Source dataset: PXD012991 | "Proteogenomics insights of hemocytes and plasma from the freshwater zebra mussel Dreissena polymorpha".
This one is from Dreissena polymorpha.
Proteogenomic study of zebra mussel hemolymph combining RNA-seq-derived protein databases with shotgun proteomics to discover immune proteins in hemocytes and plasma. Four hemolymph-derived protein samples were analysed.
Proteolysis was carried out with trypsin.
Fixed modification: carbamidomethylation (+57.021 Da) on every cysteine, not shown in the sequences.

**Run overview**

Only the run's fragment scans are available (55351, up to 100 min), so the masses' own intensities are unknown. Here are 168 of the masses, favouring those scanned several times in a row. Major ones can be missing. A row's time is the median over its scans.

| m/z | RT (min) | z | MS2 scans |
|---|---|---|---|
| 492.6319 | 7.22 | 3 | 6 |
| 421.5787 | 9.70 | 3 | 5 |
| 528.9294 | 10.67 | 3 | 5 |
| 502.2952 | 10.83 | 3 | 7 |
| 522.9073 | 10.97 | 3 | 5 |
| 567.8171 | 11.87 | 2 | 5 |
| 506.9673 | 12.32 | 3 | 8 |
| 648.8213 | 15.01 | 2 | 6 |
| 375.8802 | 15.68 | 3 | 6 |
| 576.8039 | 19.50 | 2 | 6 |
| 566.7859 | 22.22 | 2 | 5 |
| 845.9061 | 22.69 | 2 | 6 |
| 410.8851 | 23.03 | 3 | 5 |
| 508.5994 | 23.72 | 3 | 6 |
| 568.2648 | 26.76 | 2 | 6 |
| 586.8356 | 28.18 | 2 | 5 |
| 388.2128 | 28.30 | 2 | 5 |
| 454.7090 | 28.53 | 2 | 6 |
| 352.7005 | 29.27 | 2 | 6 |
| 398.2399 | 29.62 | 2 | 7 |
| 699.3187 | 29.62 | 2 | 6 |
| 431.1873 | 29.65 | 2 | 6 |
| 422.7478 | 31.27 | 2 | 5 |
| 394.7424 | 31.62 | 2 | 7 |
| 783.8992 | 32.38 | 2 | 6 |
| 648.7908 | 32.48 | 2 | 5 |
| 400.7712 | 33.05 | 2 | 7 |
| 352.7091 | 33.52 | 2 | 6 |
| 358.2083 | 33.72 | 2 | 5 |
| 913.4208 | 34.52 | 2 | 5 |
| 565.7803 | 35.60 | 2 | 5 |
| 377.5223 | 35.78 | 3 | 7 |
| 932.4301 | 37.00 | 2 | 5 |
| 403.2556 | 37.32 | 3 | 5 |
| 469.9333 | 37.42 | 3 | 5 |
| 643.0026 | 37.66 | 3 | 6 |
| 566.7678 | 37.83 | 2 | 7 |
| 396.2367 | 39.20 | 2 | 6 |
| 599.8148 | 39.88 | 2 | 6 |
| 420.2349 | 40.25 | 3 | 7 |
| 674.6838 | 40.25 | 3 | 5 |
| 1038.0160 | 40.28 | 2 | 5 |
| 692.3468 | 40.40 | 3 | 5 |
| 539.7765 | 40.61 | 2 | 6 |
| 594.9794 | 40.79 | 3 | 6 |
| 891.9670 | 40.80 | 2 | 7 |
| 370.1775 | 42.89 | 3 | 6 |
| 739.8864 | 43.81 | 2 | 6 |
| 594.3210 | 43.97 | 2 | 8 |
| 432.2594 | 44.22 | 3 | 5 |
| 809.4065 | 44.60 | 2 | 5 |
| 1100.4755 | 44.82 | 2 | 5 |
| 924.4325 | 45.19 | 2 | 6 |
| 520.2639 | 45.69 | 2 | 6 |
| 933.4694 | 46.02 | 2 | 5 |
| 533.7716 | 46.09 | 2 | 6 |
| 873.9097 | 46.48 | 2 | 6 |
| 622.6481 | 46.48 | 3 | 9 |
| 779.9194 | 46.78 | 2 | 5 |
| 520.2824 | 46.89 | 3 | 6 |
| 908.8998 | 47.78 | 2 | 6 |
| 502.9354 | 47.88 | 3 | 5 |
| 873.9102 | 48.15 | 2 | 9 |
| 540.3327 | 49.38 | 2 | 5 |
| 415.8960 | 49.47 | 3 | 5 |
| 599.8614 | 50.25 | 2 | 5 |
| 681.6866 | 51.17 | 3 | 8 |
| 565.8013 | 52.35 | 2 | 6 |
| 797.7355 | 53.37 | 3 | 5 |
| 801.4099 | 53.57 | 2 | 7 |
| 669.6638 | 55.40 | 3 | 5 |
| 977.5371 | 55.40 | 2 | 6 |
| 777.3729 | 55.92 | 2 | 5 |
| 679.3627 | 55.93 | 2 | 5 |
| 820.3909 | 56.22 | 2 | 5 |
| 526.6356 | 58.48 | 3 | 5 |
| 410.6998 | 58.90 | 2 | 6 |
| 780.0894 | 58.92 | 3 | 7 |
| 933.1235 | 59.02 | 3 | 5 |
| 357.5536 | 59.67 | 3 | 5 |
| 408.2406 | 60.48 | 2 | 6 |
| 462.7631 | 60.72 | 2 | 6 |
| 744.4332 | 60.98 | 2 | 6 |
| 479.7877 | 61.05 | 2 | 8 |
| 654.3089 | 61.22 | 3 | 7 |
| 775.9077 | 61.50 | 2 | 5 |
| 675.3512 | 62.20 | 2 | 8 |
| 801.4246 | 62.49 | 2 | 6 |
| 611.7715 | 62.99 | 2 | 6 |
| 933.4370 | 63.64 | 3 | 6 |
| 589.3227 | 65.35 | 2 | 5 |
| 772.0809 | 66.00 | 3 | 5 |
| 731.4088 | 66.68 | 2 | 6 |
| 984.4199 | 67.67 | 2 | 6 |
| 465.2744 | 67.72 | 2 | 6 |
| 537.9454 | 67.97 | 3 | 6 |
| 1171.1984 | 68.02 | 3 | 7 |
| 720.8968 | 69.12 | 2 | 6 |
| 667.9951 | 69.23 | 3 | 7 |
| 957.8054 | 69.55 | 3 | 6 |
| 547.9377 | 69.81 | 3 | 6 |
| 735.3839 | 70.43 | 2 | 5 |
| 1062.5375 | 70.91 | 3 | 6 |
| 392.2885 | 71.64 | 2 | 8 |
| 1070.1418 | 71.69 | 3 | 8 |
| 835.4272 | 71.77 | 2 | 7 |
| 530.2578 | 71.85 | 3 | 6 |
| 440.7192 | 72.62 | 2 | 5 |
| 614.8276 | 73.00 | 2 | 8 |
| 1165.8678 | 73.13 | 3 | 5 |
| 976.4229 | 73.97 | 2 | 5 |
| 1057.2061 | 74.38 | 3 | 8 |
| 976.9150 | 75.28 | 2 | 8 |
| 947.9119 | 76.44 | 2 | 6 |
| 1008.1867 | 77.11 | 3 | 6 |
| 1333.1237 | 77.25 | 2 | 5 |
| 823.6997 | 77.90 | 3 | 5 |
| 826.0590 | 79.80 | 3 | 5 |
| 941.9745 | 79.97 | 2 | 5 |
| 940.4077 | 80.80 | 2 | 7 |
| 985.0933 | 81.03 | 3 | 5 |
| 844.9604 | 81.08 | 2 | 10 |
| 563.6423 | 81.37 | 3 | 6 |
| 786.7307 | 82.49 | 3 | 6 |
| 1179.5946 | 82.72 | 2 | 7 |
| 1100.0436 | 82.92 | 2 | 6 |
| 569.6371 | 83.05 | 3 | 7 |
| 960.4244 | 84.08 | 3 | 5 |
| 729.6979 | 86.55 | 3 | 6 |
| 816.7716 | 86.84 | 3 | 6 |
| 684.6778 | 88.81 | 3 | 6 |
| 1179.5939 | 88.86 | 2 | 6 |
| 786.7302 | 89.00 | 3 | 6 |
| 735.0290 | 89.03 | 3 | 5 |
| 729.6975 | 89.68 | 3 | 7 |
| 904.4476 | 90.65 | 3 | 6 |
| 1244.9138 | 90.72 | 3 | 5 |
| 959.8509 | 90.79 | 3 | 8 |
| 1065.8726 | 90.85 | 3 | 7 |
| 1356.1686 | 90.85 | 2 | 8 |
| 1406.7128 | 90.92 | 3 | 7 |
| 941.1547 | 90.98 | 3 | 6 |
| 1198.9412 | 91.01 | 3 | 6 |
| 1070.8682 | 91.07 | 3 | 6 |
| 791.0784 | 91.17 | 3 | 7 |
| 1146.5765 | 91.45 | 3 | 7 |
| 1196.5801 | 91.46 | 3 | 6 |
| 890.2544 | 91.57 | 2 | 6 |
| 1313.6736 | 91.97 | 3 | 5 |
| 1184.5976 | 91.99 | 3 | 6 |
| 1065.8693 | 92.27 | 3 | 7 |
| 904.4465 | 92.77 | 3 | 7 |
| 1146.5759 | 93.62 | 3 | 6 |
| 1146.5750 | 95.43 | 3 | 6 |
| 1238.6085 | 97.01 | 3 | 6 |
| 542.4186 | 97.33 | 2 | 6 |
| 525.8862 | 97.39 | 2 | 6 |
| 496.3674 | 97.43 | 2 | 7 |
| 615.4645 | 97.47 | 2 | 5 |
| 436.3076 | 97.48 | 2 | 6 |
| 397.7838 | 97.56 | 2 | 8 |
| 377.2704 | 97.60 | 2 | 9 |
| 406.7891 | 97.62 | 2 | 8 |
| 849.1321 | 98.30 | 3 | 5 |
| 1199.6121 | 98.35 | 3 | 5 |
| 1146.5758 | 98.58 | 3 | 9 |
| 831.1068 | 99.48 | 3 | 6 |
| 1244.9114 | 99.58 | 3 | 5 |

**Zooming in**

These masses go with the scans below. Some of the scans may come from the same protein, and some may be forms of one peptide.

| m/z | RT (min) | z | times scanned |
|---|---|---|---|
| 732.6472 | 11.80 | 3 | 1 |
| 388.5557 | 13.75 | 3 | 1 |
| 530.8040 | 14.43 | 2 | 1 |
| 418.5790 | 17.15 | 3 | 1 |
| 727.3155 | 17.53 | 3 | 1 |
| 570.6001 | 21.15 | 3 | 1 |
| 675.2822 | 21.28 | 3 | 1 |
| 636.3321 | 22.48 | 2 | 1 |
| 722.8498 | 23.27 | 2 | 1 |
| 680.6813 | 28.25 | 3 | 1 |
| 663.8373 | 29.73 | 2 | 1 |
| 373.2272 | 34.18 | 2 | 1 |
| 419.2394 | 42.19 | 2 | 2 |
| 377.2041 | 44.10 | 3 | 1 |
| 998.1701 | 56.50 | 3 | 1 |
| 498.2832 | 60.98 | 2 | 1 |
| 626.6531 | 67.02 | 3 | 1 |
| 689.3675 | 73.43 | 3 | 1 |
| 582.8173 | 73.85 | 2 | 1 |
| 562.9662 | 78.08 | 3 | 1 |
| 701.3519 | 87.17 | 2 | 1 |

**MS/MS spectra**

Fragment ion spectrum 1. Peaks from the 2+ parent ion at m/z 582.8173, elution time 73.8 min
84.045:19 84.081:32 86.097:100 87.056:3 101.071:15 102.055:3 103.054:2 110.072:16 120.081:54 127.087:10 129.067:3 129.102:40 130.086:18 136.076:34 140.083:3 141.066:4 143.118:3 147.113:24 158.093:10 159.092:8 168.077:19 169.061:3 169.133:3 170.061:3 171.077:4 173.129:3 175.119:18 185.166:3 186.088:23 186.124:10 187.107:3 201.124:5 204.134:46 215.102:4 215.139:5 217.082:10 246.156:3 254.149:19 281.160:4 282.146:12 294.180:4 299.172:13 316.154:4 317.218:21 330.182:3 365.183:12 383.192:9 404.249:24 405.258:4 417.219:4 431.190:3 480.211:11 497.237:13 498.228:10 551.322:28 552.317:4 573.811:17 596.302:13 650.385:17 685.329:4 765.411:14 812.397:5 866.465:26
Ions assigned:
84.045: Q-NH3 immonium
84.081: K-NH3 immonium
86.097: L/I immonium
101.071: a1
120.081: F immonium
129.102: y1-H2O
130.086: y1-NH3
147.113: y1
158.093: a2
168.077: b2-H2O
169.061: b2-NH3
173.129: int(SL-CO)
186.088: b2
186.124: y2-H2O
187.107: y2-NH3
201.124: int(SL)
204.134: y2
215.102: int(DV)
215.139: int(IT)
217.082: int(TD)
281.160: b3-H2O
282.146: b3-NH3
299.172: b3
317.218: y3
383.192: b4-NH3
404.249: y4
497.237: b5-H2O
498.228: b5-NH3
551.322: y5
573.811: p-H2O++
596.302: b6-H2O
650.385: y6
765.411: y7
866.465: y8
Best match: QGITDVFSLGK (0.99)

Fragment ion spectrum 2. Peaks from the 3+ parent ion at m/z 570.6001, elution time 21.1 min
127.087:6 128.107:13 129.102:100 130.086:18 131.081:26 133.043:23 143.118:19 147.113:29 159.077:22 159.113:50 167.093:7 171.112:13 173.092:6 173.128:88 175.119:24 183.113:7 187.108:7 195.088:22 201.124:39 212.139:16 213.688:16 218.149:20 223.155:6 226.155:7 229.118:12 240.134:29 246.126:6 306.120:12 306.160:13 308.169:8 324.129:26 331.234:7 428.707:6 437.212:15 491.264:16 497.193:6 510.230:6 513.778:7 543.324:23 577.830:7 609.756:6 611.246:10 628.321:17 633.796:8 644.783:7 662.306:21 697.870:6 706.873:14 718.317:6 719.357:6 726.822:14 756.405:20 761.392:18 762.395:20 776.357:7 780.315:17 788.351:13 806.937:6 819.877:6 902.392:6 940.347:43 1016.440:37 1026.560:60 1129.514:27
Ions assigned:
129.102: y1-H2O
130.086: y1-NH3
131.081: a2
133.043: C(cam) immonium
147.113: y1
159.077: b2
201.124: y2-NH3
218.149: y2
240.134: b3-H2O
306.120: int(EGH-H2O)
308.169: int(GHL)
324.129: int(EGH)
331.234: y3
437.212: int(EGHL)
491.264: y4
628.321: y5
633.796: y10++
662.306: y11++
718.317: y12-NH3++
726.822: y12++
776.357: y13++
788.351: y6
819.877: y14++
902.392: y7
1016.440: y8
1129.514: y9
Best match: ASVEGHLNNCHCLAK (0.99)

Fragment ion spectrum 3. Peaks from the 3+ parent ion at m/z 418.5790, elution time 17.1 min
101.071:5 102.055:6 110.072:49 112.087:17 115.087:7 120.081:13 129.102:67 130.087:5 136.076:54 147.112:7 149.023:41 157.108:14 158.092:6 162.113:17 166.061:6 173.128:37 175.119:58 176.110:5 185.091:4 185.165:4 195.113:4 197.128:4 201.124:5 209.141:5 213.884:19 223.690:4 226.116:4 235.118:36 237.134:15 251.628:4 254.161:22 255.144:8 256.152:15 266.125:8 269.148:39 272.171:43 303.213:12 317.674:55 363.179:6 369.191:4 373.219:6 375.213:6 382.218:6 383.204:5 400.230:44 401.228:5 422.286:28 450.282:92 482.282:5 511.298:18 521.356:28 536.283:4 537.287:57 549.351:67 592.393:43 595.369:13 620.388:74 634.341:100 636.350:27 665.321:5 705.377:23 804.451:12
Ions assigned:
101.071: Q immonium
110.072: H immonium
112.087: R-NH3 immonium
157.108: y1-H2O
158.092: y1-NH3
175.119: y1
176.110: b3++
195.113: int(PP)
197.128: int(PV)
235.118: int(PH)
237.134: b2-NH3
254.161: b2
255.144: y2-NH3
266.125: int(HQ)
269.148: y4++
272.171: y2
317.674: y5++
363.179: int(PHQ)
382.218: y3-H2O
383.204: y3-NH3
400.230: y3
422.286: a4
450.282: b4
521.356: a5
537.287: y4
549.351: b5
592.393: a6
620.388: b6
634.341: y5
705.377: y6
804.451: y7
Best match: RPPVVAPHQPR (0.99)

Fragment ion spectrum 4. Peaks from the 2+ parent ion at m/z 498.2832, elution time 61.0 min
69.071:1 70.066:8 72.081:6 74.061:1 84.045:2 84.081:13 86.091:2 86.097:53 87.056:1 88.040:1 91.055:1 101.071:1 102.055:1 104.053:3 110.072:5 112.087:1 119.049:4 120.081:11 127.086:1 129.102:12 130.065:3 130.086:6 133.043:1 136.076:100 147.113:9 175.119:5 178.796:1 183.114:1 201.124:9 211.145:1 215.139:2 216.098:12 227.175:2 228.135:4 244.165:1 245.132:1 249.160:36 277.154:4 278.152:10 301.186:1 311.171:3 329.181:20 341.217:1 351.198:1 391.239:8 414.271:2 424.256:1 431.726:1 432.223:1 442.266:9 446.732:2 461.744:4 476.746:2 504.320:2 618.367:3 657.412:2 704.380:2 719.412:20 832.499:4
Ions assigned:
74.061: T immonium
84.081: K-NH3 immonium
86.097: L/I immonium
87.056: N immonium
104.053: M immonium
129.102: y1-H2O
130.086: y1-NH3
136.076: Y immonium
147.113: y1
215.139: int(LT)
216.098: int(TN)
227.175: int(IL)
228.135: int(NI)
245.132: int(LM)
249.160: a2
277.154: b2
278.152: y2
311.171: int(LTN-H2O)
329.181: int(LTN)
341.217: int(NIL)
351.198: y6-H2O++
391.239: y3
442.266: int(LTNI)
504.320: y4
618.367: y5
719.412: y6
832.499: y7
Best match: YLTNILMK (0.99)

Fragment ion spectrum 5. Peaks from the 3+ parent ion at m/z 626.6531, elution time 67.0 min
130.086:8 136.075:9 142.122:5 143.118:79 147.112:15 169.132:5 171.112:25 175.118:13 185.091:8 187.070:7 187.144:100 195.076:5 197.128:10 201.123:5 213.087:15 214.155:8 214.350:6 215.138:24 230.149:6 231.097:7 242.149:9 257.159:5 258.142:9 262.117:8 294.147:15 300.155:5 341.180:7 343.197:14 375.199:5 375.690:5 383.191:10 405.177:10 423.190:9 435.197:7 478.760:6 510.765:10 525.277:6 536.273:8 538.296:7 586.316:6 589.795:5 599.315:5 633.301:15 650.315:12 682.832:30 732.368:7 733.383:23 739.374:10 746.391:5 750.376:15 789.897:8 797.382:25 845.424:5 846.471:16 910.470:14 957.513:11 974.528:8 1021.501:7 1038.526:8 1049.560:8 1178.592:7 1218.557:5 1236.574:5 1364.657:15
Ions assigned:
130.086: y1-NH3
143.118: a2
147.112: y1
171.112: b2
257.159: y2-H2O
258.142: y2-NH3
300.155: b3
383.191: b4-H2O
435.197: y3
525.277: y8++
589.795: y9++
633.301: y5
682.832: y11++
739.374: y12++
746.391: y6
789.897: y13++
1049.560: y8
1178.592: y9
1364.657: y11
Best match: GLETIGEEFRLPTCQK (0.99)

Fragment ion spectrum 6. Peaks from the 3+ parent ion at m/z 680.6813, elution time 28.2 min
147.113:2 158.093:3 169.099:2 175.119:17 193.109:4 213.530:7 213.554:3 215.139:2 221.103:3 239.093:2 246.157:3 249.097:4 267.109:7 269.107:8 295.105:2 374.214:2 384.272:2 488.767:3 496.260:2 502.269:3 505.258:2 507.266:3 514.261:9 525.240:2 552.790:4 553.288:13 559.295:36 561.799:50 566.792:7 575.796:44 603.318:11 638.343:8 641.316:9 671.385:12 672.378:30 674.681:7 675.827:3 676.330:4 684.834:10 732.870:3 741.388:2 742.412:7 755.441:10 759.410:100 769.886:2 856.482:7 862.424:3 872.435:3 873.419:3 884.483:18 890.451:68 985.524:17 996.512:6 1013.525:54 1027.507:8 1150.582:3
Ions assigned: no assignments
Best match: no confident match

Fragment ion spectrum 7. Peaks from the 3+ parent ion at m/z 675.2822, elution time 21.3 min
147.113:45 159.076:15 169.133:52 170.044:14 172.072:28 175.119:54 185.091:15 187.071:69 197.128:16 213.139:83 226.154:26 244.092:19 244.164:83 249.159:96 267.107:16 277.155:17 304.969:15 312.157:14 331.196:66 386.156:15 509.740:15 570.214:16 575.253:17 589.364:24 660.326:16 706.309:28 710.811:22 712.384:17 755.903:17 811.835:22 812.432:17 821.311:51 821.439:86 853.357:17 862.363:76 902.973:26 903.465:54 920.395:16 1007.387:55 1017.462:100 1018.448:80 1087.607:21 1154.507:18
Ions assigned:
147.113: y1
172.072: b3
226.154: y2-H2O
244.092: int(GGE)
244.164: y2
312.157: int(PVD)
331.196: y3
706.309: y6
710.811: y12++
811.835: y14++
853.357: y15-H2O++
862.363: y15++
920.395: y8
1007.387: b10
1017.462: y9
1154.507: y10
Best match: GGGETSDHEHPVDMEDSPK (0.99)

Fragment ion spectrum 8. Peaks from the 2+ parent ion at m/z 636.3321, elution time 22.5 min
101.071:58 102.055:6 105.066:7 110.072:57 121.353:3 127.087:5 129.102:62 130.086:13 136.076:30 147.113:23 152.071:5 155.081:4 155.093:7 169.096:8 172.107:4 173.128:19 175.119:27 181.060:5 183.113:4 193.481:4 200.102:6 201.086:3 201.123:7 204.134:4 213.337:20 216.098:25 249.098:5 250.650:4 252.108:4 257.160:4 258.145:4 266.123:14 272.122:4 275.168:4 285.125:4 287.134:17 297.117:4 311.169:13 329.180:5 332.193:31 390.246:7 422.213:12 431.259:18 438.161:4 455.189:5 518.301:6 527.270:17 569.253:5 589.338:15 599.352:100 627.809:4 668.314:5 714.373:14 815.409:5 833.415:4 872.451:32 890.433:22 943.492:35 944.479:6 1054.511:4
Ions assigned:
101.071: Q immonium
129.102: y1-H2O
130.086: y1-NH3
147.113: y1
169.096: int(PA)
172.107: int(QA-CO)
173.128: a2
183.113: b2-H2O
200.102: int(QA)
201.123: b2
216.098: int(SQ)
257.160: y2-H2O
258.145: y2-NH3
275.168: y2
287.134: int(SQA)
311.169: b3-H2O
329.180: b3
332.193: y3
431.259: y4
527.270: y11-H2O++
599.352: y6
627.809: p-NH3++
714.373: y7
872.451: y9
943.492: y10
1054.511: y11-NH3
Best match: ISQAGTDPAVGQK (0.99)

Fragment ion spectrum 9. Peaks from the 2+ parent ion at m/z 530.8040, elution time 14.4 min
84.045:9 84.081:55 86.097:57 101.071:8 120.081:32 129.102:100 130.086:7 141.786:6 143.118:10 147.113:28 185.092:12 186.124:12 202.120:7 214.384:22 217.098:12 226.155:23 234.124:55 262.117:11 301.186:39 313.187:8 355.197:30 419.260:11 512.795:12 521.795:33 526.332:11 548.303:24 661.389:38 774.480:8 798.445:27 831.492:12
Ions assigned:
84.045: E-H2O immonium
84.081: K-NH3 immonium
86.097: L/I immonium
101.071: a1
129.102: y1-H2O
130.086: y1-NH3
147.113: y1
202.120: a2
419.260: y4
521.795: p-H2O++
548.303: y5
661.389: y6
831.492: y8
Best match: QTGIIESGKK (0.98)

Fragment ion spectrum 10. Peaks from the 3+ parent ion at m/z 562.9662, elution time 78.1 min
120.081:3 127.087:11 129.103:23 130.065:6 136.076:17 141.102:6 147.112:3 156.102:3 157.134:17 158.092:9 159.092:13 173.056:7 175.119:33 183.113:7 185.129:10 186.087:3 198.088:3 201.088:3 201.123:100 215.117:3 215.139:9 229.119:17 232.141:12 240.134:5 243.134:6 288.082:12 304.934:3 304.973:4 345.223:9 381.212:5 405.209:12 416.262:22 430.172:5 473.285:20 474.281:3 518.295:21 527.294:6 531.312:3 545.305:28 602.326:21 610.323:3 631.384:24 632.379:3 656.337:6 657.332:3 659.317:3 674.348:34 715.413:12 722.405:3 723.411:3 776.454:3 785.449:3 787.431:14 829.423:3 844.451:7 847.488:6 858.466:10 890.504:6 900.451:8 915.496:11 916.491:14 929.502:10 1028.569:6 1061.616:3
Ions assigned:
158.092: y1-NH3
159.092: W immonium
175.119: y1
215.117: y2-NH3
232.141: y2
345.223: y3
416.262: y4
430.172: int(NEW)
527.294: y5-H2O
545.305: y5
656.337: y6-H2O
659.317: b5
674.348: y6
787.431: y7
829.423: b7
858.466: y8
900.451: b8
929.502: y9
1028.569: y10
Best match: TKNEWVAALEEAIGR (0.99)

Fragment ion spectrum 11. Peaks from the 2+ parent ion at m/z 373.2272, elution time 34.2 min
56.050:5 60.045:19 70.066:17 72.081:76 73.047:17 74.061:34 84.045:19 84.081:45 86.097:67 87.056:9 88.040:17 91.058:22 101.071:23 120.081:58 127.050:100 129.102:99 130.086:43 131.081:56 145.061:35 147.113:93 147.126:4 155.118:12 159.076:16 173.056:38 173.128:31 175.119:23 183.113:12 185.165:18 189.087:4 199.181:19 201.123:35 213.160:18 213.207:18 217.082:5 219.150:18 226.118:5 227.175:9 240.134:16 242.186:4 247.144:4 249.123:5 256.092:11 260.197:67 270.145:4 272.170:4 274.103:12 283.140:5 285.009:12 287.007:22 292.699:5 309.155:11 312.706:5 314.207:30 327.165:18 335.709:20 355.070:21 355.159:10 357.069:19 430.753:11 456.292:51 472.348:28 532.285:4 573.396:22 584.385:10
Ions assigned: no assignments
Best match: no peptide assigned

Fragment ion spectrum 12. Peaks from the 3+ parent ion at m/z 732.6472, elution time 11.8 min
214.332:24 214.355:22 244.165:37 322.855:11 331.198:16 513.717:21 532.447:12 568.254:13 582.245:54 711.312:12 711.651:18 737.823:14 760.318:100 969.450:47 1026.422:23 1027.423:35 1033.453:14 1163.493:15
Ions assigned:
244.165: y2
331.198: y3
513.717: b10++
582.245: b11++
711.312: p-CH4SO+++
711.651: p-CH4SO+++ M+1
737.823: b14++
760.318: b8
969.450: y9-CH4SO
1026.422: b10
1033.453: y9
1163.493: b11
Best match: RGGGETSDHEHPVDM(+15.99)EDSPK (0.90)

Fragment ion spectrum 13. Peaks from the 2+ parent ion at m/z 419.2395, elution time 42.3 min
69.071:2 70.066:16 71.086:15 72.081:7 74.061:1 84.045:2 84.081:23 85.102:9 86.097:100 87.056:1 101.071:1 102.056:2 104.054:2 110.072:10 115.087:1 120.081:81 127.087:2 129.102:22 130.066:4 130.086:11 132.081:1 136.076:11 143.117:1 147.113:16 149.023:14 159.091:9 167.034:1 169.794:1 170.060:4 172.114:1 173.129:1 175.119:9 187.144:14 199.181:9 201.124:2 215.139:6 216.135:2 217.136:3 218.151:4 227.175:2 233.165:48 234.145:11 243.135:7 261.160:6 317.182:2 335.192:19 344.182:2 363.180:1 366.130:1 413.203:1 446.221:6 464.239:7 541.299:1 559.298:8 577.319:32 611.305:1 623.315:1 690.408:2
Ions assigned:
74.061: T immonium
84.045: E-H2O immonium
84.081: K-NH3 immonium
86.097: L/I immonium
102.056: E immonium
120.081: F immonium
129.102: y1-H2O
130.086: y1-NH3
147.113: y1
199.181: int(IL-CO)
215.139: int(LE-CO)
216.135: y2-H2O
227.175: int(IL)
233.165: a2
234.145: y2
243.135: int(LE)
261.160: b2
317.182: y3-H2O
335.192: y3
344.182: int(LET)
446.221: y4-H2O
464.239: y4
577.319: y5
690.408: y6
Best match: FILETSK (0.99)

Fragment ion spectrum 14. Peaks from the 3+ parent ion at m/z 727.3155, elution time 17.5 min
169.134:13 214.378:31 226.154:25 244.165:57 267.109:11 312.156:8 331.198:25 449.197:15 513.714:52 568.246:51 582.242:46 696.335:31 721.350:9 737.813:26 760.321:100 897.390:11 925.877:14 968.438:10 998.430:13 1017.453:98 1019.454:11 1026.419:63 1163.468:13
Against scan 12, this peptide measures about 16.00 Da lighter. Shared peaks include that scan's b8, b10, b10++, b11, b11++, b14++, y2 and y3. Shifted by that mass: that scan's y9 to 1017.453.
Ions assigned:
226.154: y2-H2O
244.165: y2
267.109: int(HE)
312.156: int(PVD)
331.198: y3
449.197: b9++
513.714: b10++
582.242: b11++
737.813: b14++
760.321: b8
897.390: b9
998.430: a10
1017.453: y9
1026.419: b10
1163.468: b11
Best match: RGGGETSDHEHPVDMEDSPK (0.90)

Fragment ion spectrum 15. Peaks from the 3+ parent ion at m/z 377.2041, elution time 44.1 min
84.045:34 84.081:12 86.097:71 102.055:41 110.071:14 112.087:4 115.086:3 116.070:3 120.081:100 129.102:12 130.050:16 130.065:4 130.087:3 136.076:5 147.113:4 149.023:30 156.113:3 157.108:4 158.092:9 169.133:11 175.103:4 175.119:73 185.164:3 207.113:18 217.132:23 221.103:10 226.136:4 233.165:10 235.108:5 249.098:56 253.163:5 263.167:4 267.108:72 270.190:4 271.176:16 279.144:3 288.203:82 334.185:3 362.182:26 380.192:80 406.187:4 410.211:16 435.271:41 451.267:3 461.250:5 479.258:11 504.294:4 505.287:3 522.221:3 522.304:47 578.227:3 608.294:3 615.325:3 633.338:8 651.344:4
Ions assigned:
84.045: E-H2O immonium
86.097: L/I immonium
102.055: a1
110.071: H immonium
112.087: R-NH3 immonium
120.081: F immonium
157.108: y1-H2O
158.092: y1-NH3
175.119: y1
207.113: int(SF-CO)
235.108: int(SF)
249.098: b2-H2O
267.108: b2
270.190: y2-H2O
271.176: y2-NH3
288.203: y2
362.182: b3-H2O
380.192: b3
435.271: y3
451.267: a4
461.250: b4-H2O
479.258: b4
504.294: y4-H2O
522.304: y4
633.338: y5-H2O
651.344: y5
Best match: EHIVESFIR (0.99)

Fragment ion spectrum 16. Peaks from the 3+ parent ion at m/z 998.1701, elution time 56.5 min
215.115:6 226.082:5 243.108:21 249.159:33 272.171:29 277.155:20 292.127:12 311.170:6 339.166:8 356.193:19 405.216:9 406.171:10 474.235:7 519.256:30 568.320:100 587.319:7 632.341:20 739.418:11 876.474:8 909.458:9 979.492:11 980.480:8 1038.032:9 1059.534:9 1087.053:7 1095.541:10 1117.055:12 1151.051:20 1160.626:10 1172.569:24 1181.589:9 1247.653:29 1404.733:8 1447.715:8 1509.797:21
Ions assigned:
215.115: int(QN-CO)
243.108: int(QN)
249.159: a2
272.171: y2
277.155: b2
292.127: int(YQ)
356.193: int(QNI)
405.216: b3
406.171: int(YQN)
519.256: b4
568.320: y5
632.341: b5
739.418: y6
876.474: y7
1059.534: y20++
1117.055: y21++
1160.626: y10
1172.569: y22-NH3++
1247.653: y11
1447.715: y13
Best match: IYQNIQDGSLDLNAAESGVQHK(+43.01)PAQPR (0.90)

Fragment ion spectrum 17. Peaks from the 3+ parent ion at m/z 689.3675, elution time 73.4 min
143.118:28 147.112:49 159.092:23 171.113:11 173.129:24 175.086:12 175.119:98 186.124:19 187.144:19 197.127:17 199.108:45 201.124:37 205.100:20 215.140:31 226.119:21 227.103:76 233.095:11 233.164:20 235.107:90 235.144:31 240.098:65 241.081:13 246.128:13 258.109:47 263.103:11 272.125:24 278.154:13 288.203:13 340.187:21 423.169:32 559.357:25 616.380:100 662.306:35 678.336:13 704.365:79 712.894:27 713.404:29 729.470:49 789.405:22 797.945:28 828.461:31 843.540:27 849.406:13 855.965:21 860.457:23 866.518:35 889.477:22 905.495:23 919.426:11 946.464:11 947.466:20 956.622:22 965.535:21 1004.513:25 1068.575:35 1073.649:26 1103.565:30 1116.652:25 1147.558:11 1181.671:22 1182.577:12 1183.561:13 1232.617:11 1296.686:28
Ions assigned:
175.119: y1
240.098: b2-H2O
241.081: b2-NH3
258.109: b2
272.125: int(VDG)
288.203: y2
616.380: y5
712.894: y12++
729.470: y6
797.945: y14++
866.518: y7
1068.575: y9
1181.671: y10
1182.577: b11-H2O
1183.561: b11-NH3
1296.686: y11
Best match: EQVDGIKDLSDHITNLIR (0.99)

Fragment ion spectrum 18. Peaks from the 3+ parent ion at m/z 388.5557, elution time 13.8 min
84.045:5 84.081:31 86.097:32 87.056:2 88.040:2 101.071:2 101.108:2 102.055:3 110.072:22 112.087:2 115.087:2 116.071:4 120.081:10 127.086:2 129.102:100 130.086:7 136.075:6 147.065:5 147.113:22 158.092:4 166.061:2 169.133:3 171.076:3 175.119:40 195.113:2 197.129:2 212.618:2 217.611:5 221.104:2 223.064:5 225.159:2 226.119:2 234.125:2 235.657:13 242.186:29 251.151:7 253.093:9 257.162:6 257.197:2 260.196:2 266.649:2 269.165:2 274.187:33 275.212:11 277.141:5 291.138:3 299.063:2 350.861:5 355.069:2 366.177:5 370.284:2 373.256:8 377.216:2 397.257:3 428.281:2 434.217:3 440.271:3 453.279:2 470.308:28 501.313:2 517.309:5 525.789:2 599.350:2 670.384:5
Ions assigned:
84.045: E-H2O immonium
84.081: K-NH3 immonium
86.097: L/I immonium
88.040: D immonium
101.108: K immonium
102.055: E immonium
110.072: H immonium
112.087: R-NH3 immonium
158.092: y1-NH3
175.119: y1
235.657: y4++
251.151: b2
257.162: y2-NH3
274.187: y2
350.861: y9+++
366.177: b3
373.256: y3
453.279: y4-NH3
470.308: y4
525.789: y9++
599.350: y5
670.384: y6
Best match: LHDKAEPVVR (0.99)

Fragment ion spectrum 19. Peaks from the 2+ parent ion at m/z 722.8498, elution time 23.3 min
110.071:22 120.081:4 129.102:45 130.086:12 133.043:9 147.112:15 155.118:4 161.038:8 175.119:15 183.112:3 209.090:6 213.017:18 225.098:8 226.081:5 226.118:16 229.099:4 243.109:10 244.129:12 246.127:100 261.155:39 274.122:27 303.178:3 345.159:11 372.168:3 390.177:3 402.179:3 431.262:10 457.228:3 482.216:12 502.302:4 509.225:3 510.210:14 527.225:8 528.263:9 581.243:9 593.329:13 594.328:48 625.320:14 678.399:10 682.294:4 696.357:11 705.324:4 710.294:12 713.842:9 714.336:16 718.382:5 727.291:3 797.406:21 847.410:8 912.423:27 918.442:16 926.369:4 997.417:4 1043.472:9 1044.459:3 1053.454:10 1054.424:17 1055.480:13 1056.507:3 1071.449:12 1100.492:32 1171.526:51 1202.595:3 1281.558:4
Ions assigned:
110.071: H immonium
120.081: F immonium
129.102: y1-H2O
130.086: y1-NH3
147.112: y1
225.098: b2-H2O
226.081: b2-NH3
243.109: b2
244.129: y2-NH3
261.155: y2
372.168: b3-H2O
390.177: b3
431.262: y4
502.302: y5
509.225: b4-H2O
510.210: b4-NH3
527.225: b10-H2O++
528.263: y10++
581.243: b5-NH3
710.294: b6-NH3
713.842: p-H2O++
714.336: p-NH3++
718.382: y7
847.410: y8
918.442: y9
926.369: b8-NH3
997.417: b9-NH3
1053.454: b10-H2O
1054.424: b10-NH3
1071.449: b10
1202.595: y11
1281.558: b12-NH3
Best match: QNFHAESEAGINK (0.90)
Probable co-eluting peptide: CIAGMDTAGGHAQR, 2+, precursor 722.82. Ions: y1 175.119, b2 274.122, y2 303.178, b3 345.159, b4 402.179, y6 625.320, y7 696.357, y8 797.406, y9 912.423, y10 1043.472, y11 1100.492, y12 1171.526

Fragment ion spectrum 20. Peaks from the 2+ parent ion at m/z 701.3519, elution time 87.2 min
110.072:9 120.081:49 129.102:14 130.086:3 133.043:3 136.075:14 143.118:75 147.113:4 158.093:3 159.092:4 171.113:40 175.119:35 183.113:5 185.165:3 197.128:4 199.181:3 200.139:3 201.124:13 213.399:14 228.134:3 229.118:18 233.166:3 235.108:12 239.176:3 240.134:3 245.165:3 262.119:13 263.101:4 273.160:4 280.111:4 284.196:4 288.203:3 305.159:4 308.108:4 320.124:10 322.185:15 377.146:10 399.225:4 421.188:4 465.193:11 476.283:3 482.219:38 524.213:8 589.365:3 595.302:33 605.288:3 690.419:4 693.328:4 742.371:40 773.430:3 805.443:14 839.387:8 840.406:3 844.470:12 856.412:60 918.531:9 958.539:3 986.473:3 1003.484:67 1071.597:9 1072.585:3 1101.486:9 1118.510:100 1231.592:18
Ions assigned:
120.081: F immonium
133.043: C(cam) immonium
143.118: a2
158.093: y1-NH3
171.113: b2
175.119: y1
201.124: int(ID-CO)
229.118: int(ID)
235.108: int(DF-CO)
262.119: int(FN)
263.101: int(DF)
280.111: int(CF-CO)
284.196: b3
305.159: y2-NH3
308.108: int(CF)
322.185: y2
377.146: int(DFN)
399.225: b4
421.188: int(FLC)
465.193: y3-NH3
482.219: y3
524.213: int(DFNF)
595.302: y4
742.371: y5
839.387: y6-NH3
856.412: y6
1003.484: y7
1101.486: y8-NH3
1118.510: y8
1231.592: y9
Best match: GLIDFNFLCFR (0.99)
Probable co-eluting peptide: IRNEFLALNLLDTITSLR, 3+, precursor 701.40. Ions: y2 288.203, y4 476.283, y5 589.365, y6 690.419, b6 773.430, y7 805.443, b7 844.470, y8 918.531, b9 1071.597

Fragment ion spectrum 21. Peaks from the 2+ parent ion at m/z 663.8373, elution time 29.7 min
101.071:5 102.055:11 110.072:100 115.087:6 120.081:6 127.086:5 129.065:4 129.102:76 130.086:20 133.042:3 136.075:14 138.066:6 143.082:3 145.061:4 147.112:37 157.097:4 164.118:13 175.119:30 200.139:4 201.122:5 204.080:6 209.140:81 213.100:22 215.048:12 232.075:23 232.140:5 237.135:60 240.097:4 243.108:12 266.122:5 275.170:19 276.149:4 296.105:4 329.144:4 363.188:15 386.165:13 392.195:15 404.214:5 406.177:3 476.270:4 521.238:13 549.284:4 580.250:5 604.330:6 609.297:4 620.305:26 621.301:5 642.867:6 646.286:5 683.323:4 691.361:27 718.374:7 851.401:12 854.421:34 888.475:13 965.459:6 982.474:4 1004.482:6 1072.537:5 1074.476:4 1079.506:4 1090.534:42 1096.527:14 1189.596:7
Ions assigned:
101.071: Q immonium
102.055: E immonium
110.072: H immonium
129.102: y1-H2O
130.086: y1-NH3
147.112: y1
201.122: int(LS)
209.140: a2
237.135: b2
243.108: int(NQ)
363.188: y3
476.270: y4
604.330: y5
609.297: b6
718.374: y6
851.401: b8
888.475: y8
1072.537: y10-H2O
1090.534: y10
1189.596: y11
Best match: HVSDGLNQLSEK (0.99)
Probable co-eluting peptide: ACNQYSSLEGAK, 2+, precursor 664.30. Ions: b2 232.075, y3 275.170, y4 404.214, y7 691.361, y8 854.421, y10 1096.527

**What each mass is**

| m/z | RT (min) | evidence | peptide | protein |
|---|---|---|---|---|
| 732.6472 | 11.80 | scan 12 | RGGGETSDHEHPVDM(+15.99)EDSPK | PH domain-containing protein (A0A9D4S5E9) |
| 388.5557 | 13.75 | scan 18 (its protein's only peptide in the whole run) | LHDKAEPVVR | Aminoglycoside phosphotransferase domain-containing protein (A0A9D4DQD2) (rests on one peptide) |
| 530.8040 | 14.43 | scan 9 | QTGIIESGKK | Lipase maturation factor 2 (A0A9D4MKP8) |
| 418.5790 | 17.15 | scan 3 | RPPVVAPHQPR | Lipase maturation factor 2 (A0A9D4MKP8) |
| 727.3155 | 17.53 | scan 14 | RGGGETSDHEHPVDMEDSPK | PH domain-containing protein (A0A9D4S5E9) |
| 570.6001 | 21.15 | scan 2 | ASVEGHLNNCHCLAK | Uncharacterized protein (A0A9D4MVU8) |
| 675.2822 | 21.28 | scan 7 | GGGETSDHEHPVDMEDSPK | PH domain-containing protein (A0A9D4S5E9) |
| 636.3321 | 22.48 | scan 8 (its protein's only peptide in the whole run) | ISQAGTDPAVGQK | C2H2-type domain-containing protein (A0A9D3YFT8) (rests on one peptide) |
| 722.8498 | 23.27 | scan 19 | QNFHAESEAGINK | Ferritin (A0A9D4KAD2) |
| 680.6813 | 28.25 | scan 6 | not assigned | - |
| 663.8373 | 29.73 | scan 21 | HVSDGLNQLSEK | PH domain-containing protein (A0A9D4S5E9) |
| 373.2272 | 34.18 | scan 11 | not assigned | - |
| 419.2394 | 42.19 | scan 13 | FILETSK | PH domain-containing protein (A0A9D4S5E9) |
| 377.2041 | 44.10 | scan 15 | EHIVESFIR | PH domain-containing protein (A0A9D4S5E9) |
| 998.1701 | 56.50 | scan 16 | IYQNIQDGSLDLNAAESGVQHK(+43.01)PAQPR | Ras-related protein Rab-14 (A0A9D4F6T5) |
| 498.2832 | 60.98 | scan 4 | YLTNILMK | PH domain-containing protein (A0A9D4S5E9) |
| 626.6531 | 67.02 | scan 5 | GLETIGEEFRLPTCQK | DDHD domain-containing protein (A0A9D4M858) |
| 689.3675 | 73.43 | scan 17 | EQVDGIKDLSDHITNLIR | Ferritin (A0A9D4KAD2) |
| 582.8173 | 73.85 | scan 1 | QGITDVFSLGK | Uncharacterized protein (A0A9D4BPE2) |
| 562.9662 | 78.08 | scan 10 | TKNEWVAALEEAIGR | PH domain-containing protein (A0A9D4S5E9) |
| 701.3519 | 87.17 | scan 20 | GLIDFNFLCFR | Uncharacterized protein (A0A9D4BPE2) |

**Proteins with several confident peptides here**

- Scans 1 and 20: 2 peptides of Uncharacterized protein (DPMN_071150, A0A9D4BPE2). These scans cover residues 63-84 of its 102 residues.
- Scans 3 and 9: 2 peptides of Lipase maturation factor 2 (DPMN_000918, A0A9D4MKP8). These scans cover residues 80-90 and 187-196 of its 246 residues.
- Scans 4, 7, 10, 12, 13, 14, 15 and 21: 7 peptides of PH domain-containing protein (DPMN_015267, A0A9D4S5E9). These scans cover residues 10-29, 190-198, 226-245, 307-313 and 325-339 of its 398 residues.
- Scans 17 and 19: 2 peptides of Ferritin (DPMN_109292, A0A9D4KAD2). These scans cover residues 8-20 and 138-155 of its 171 residues.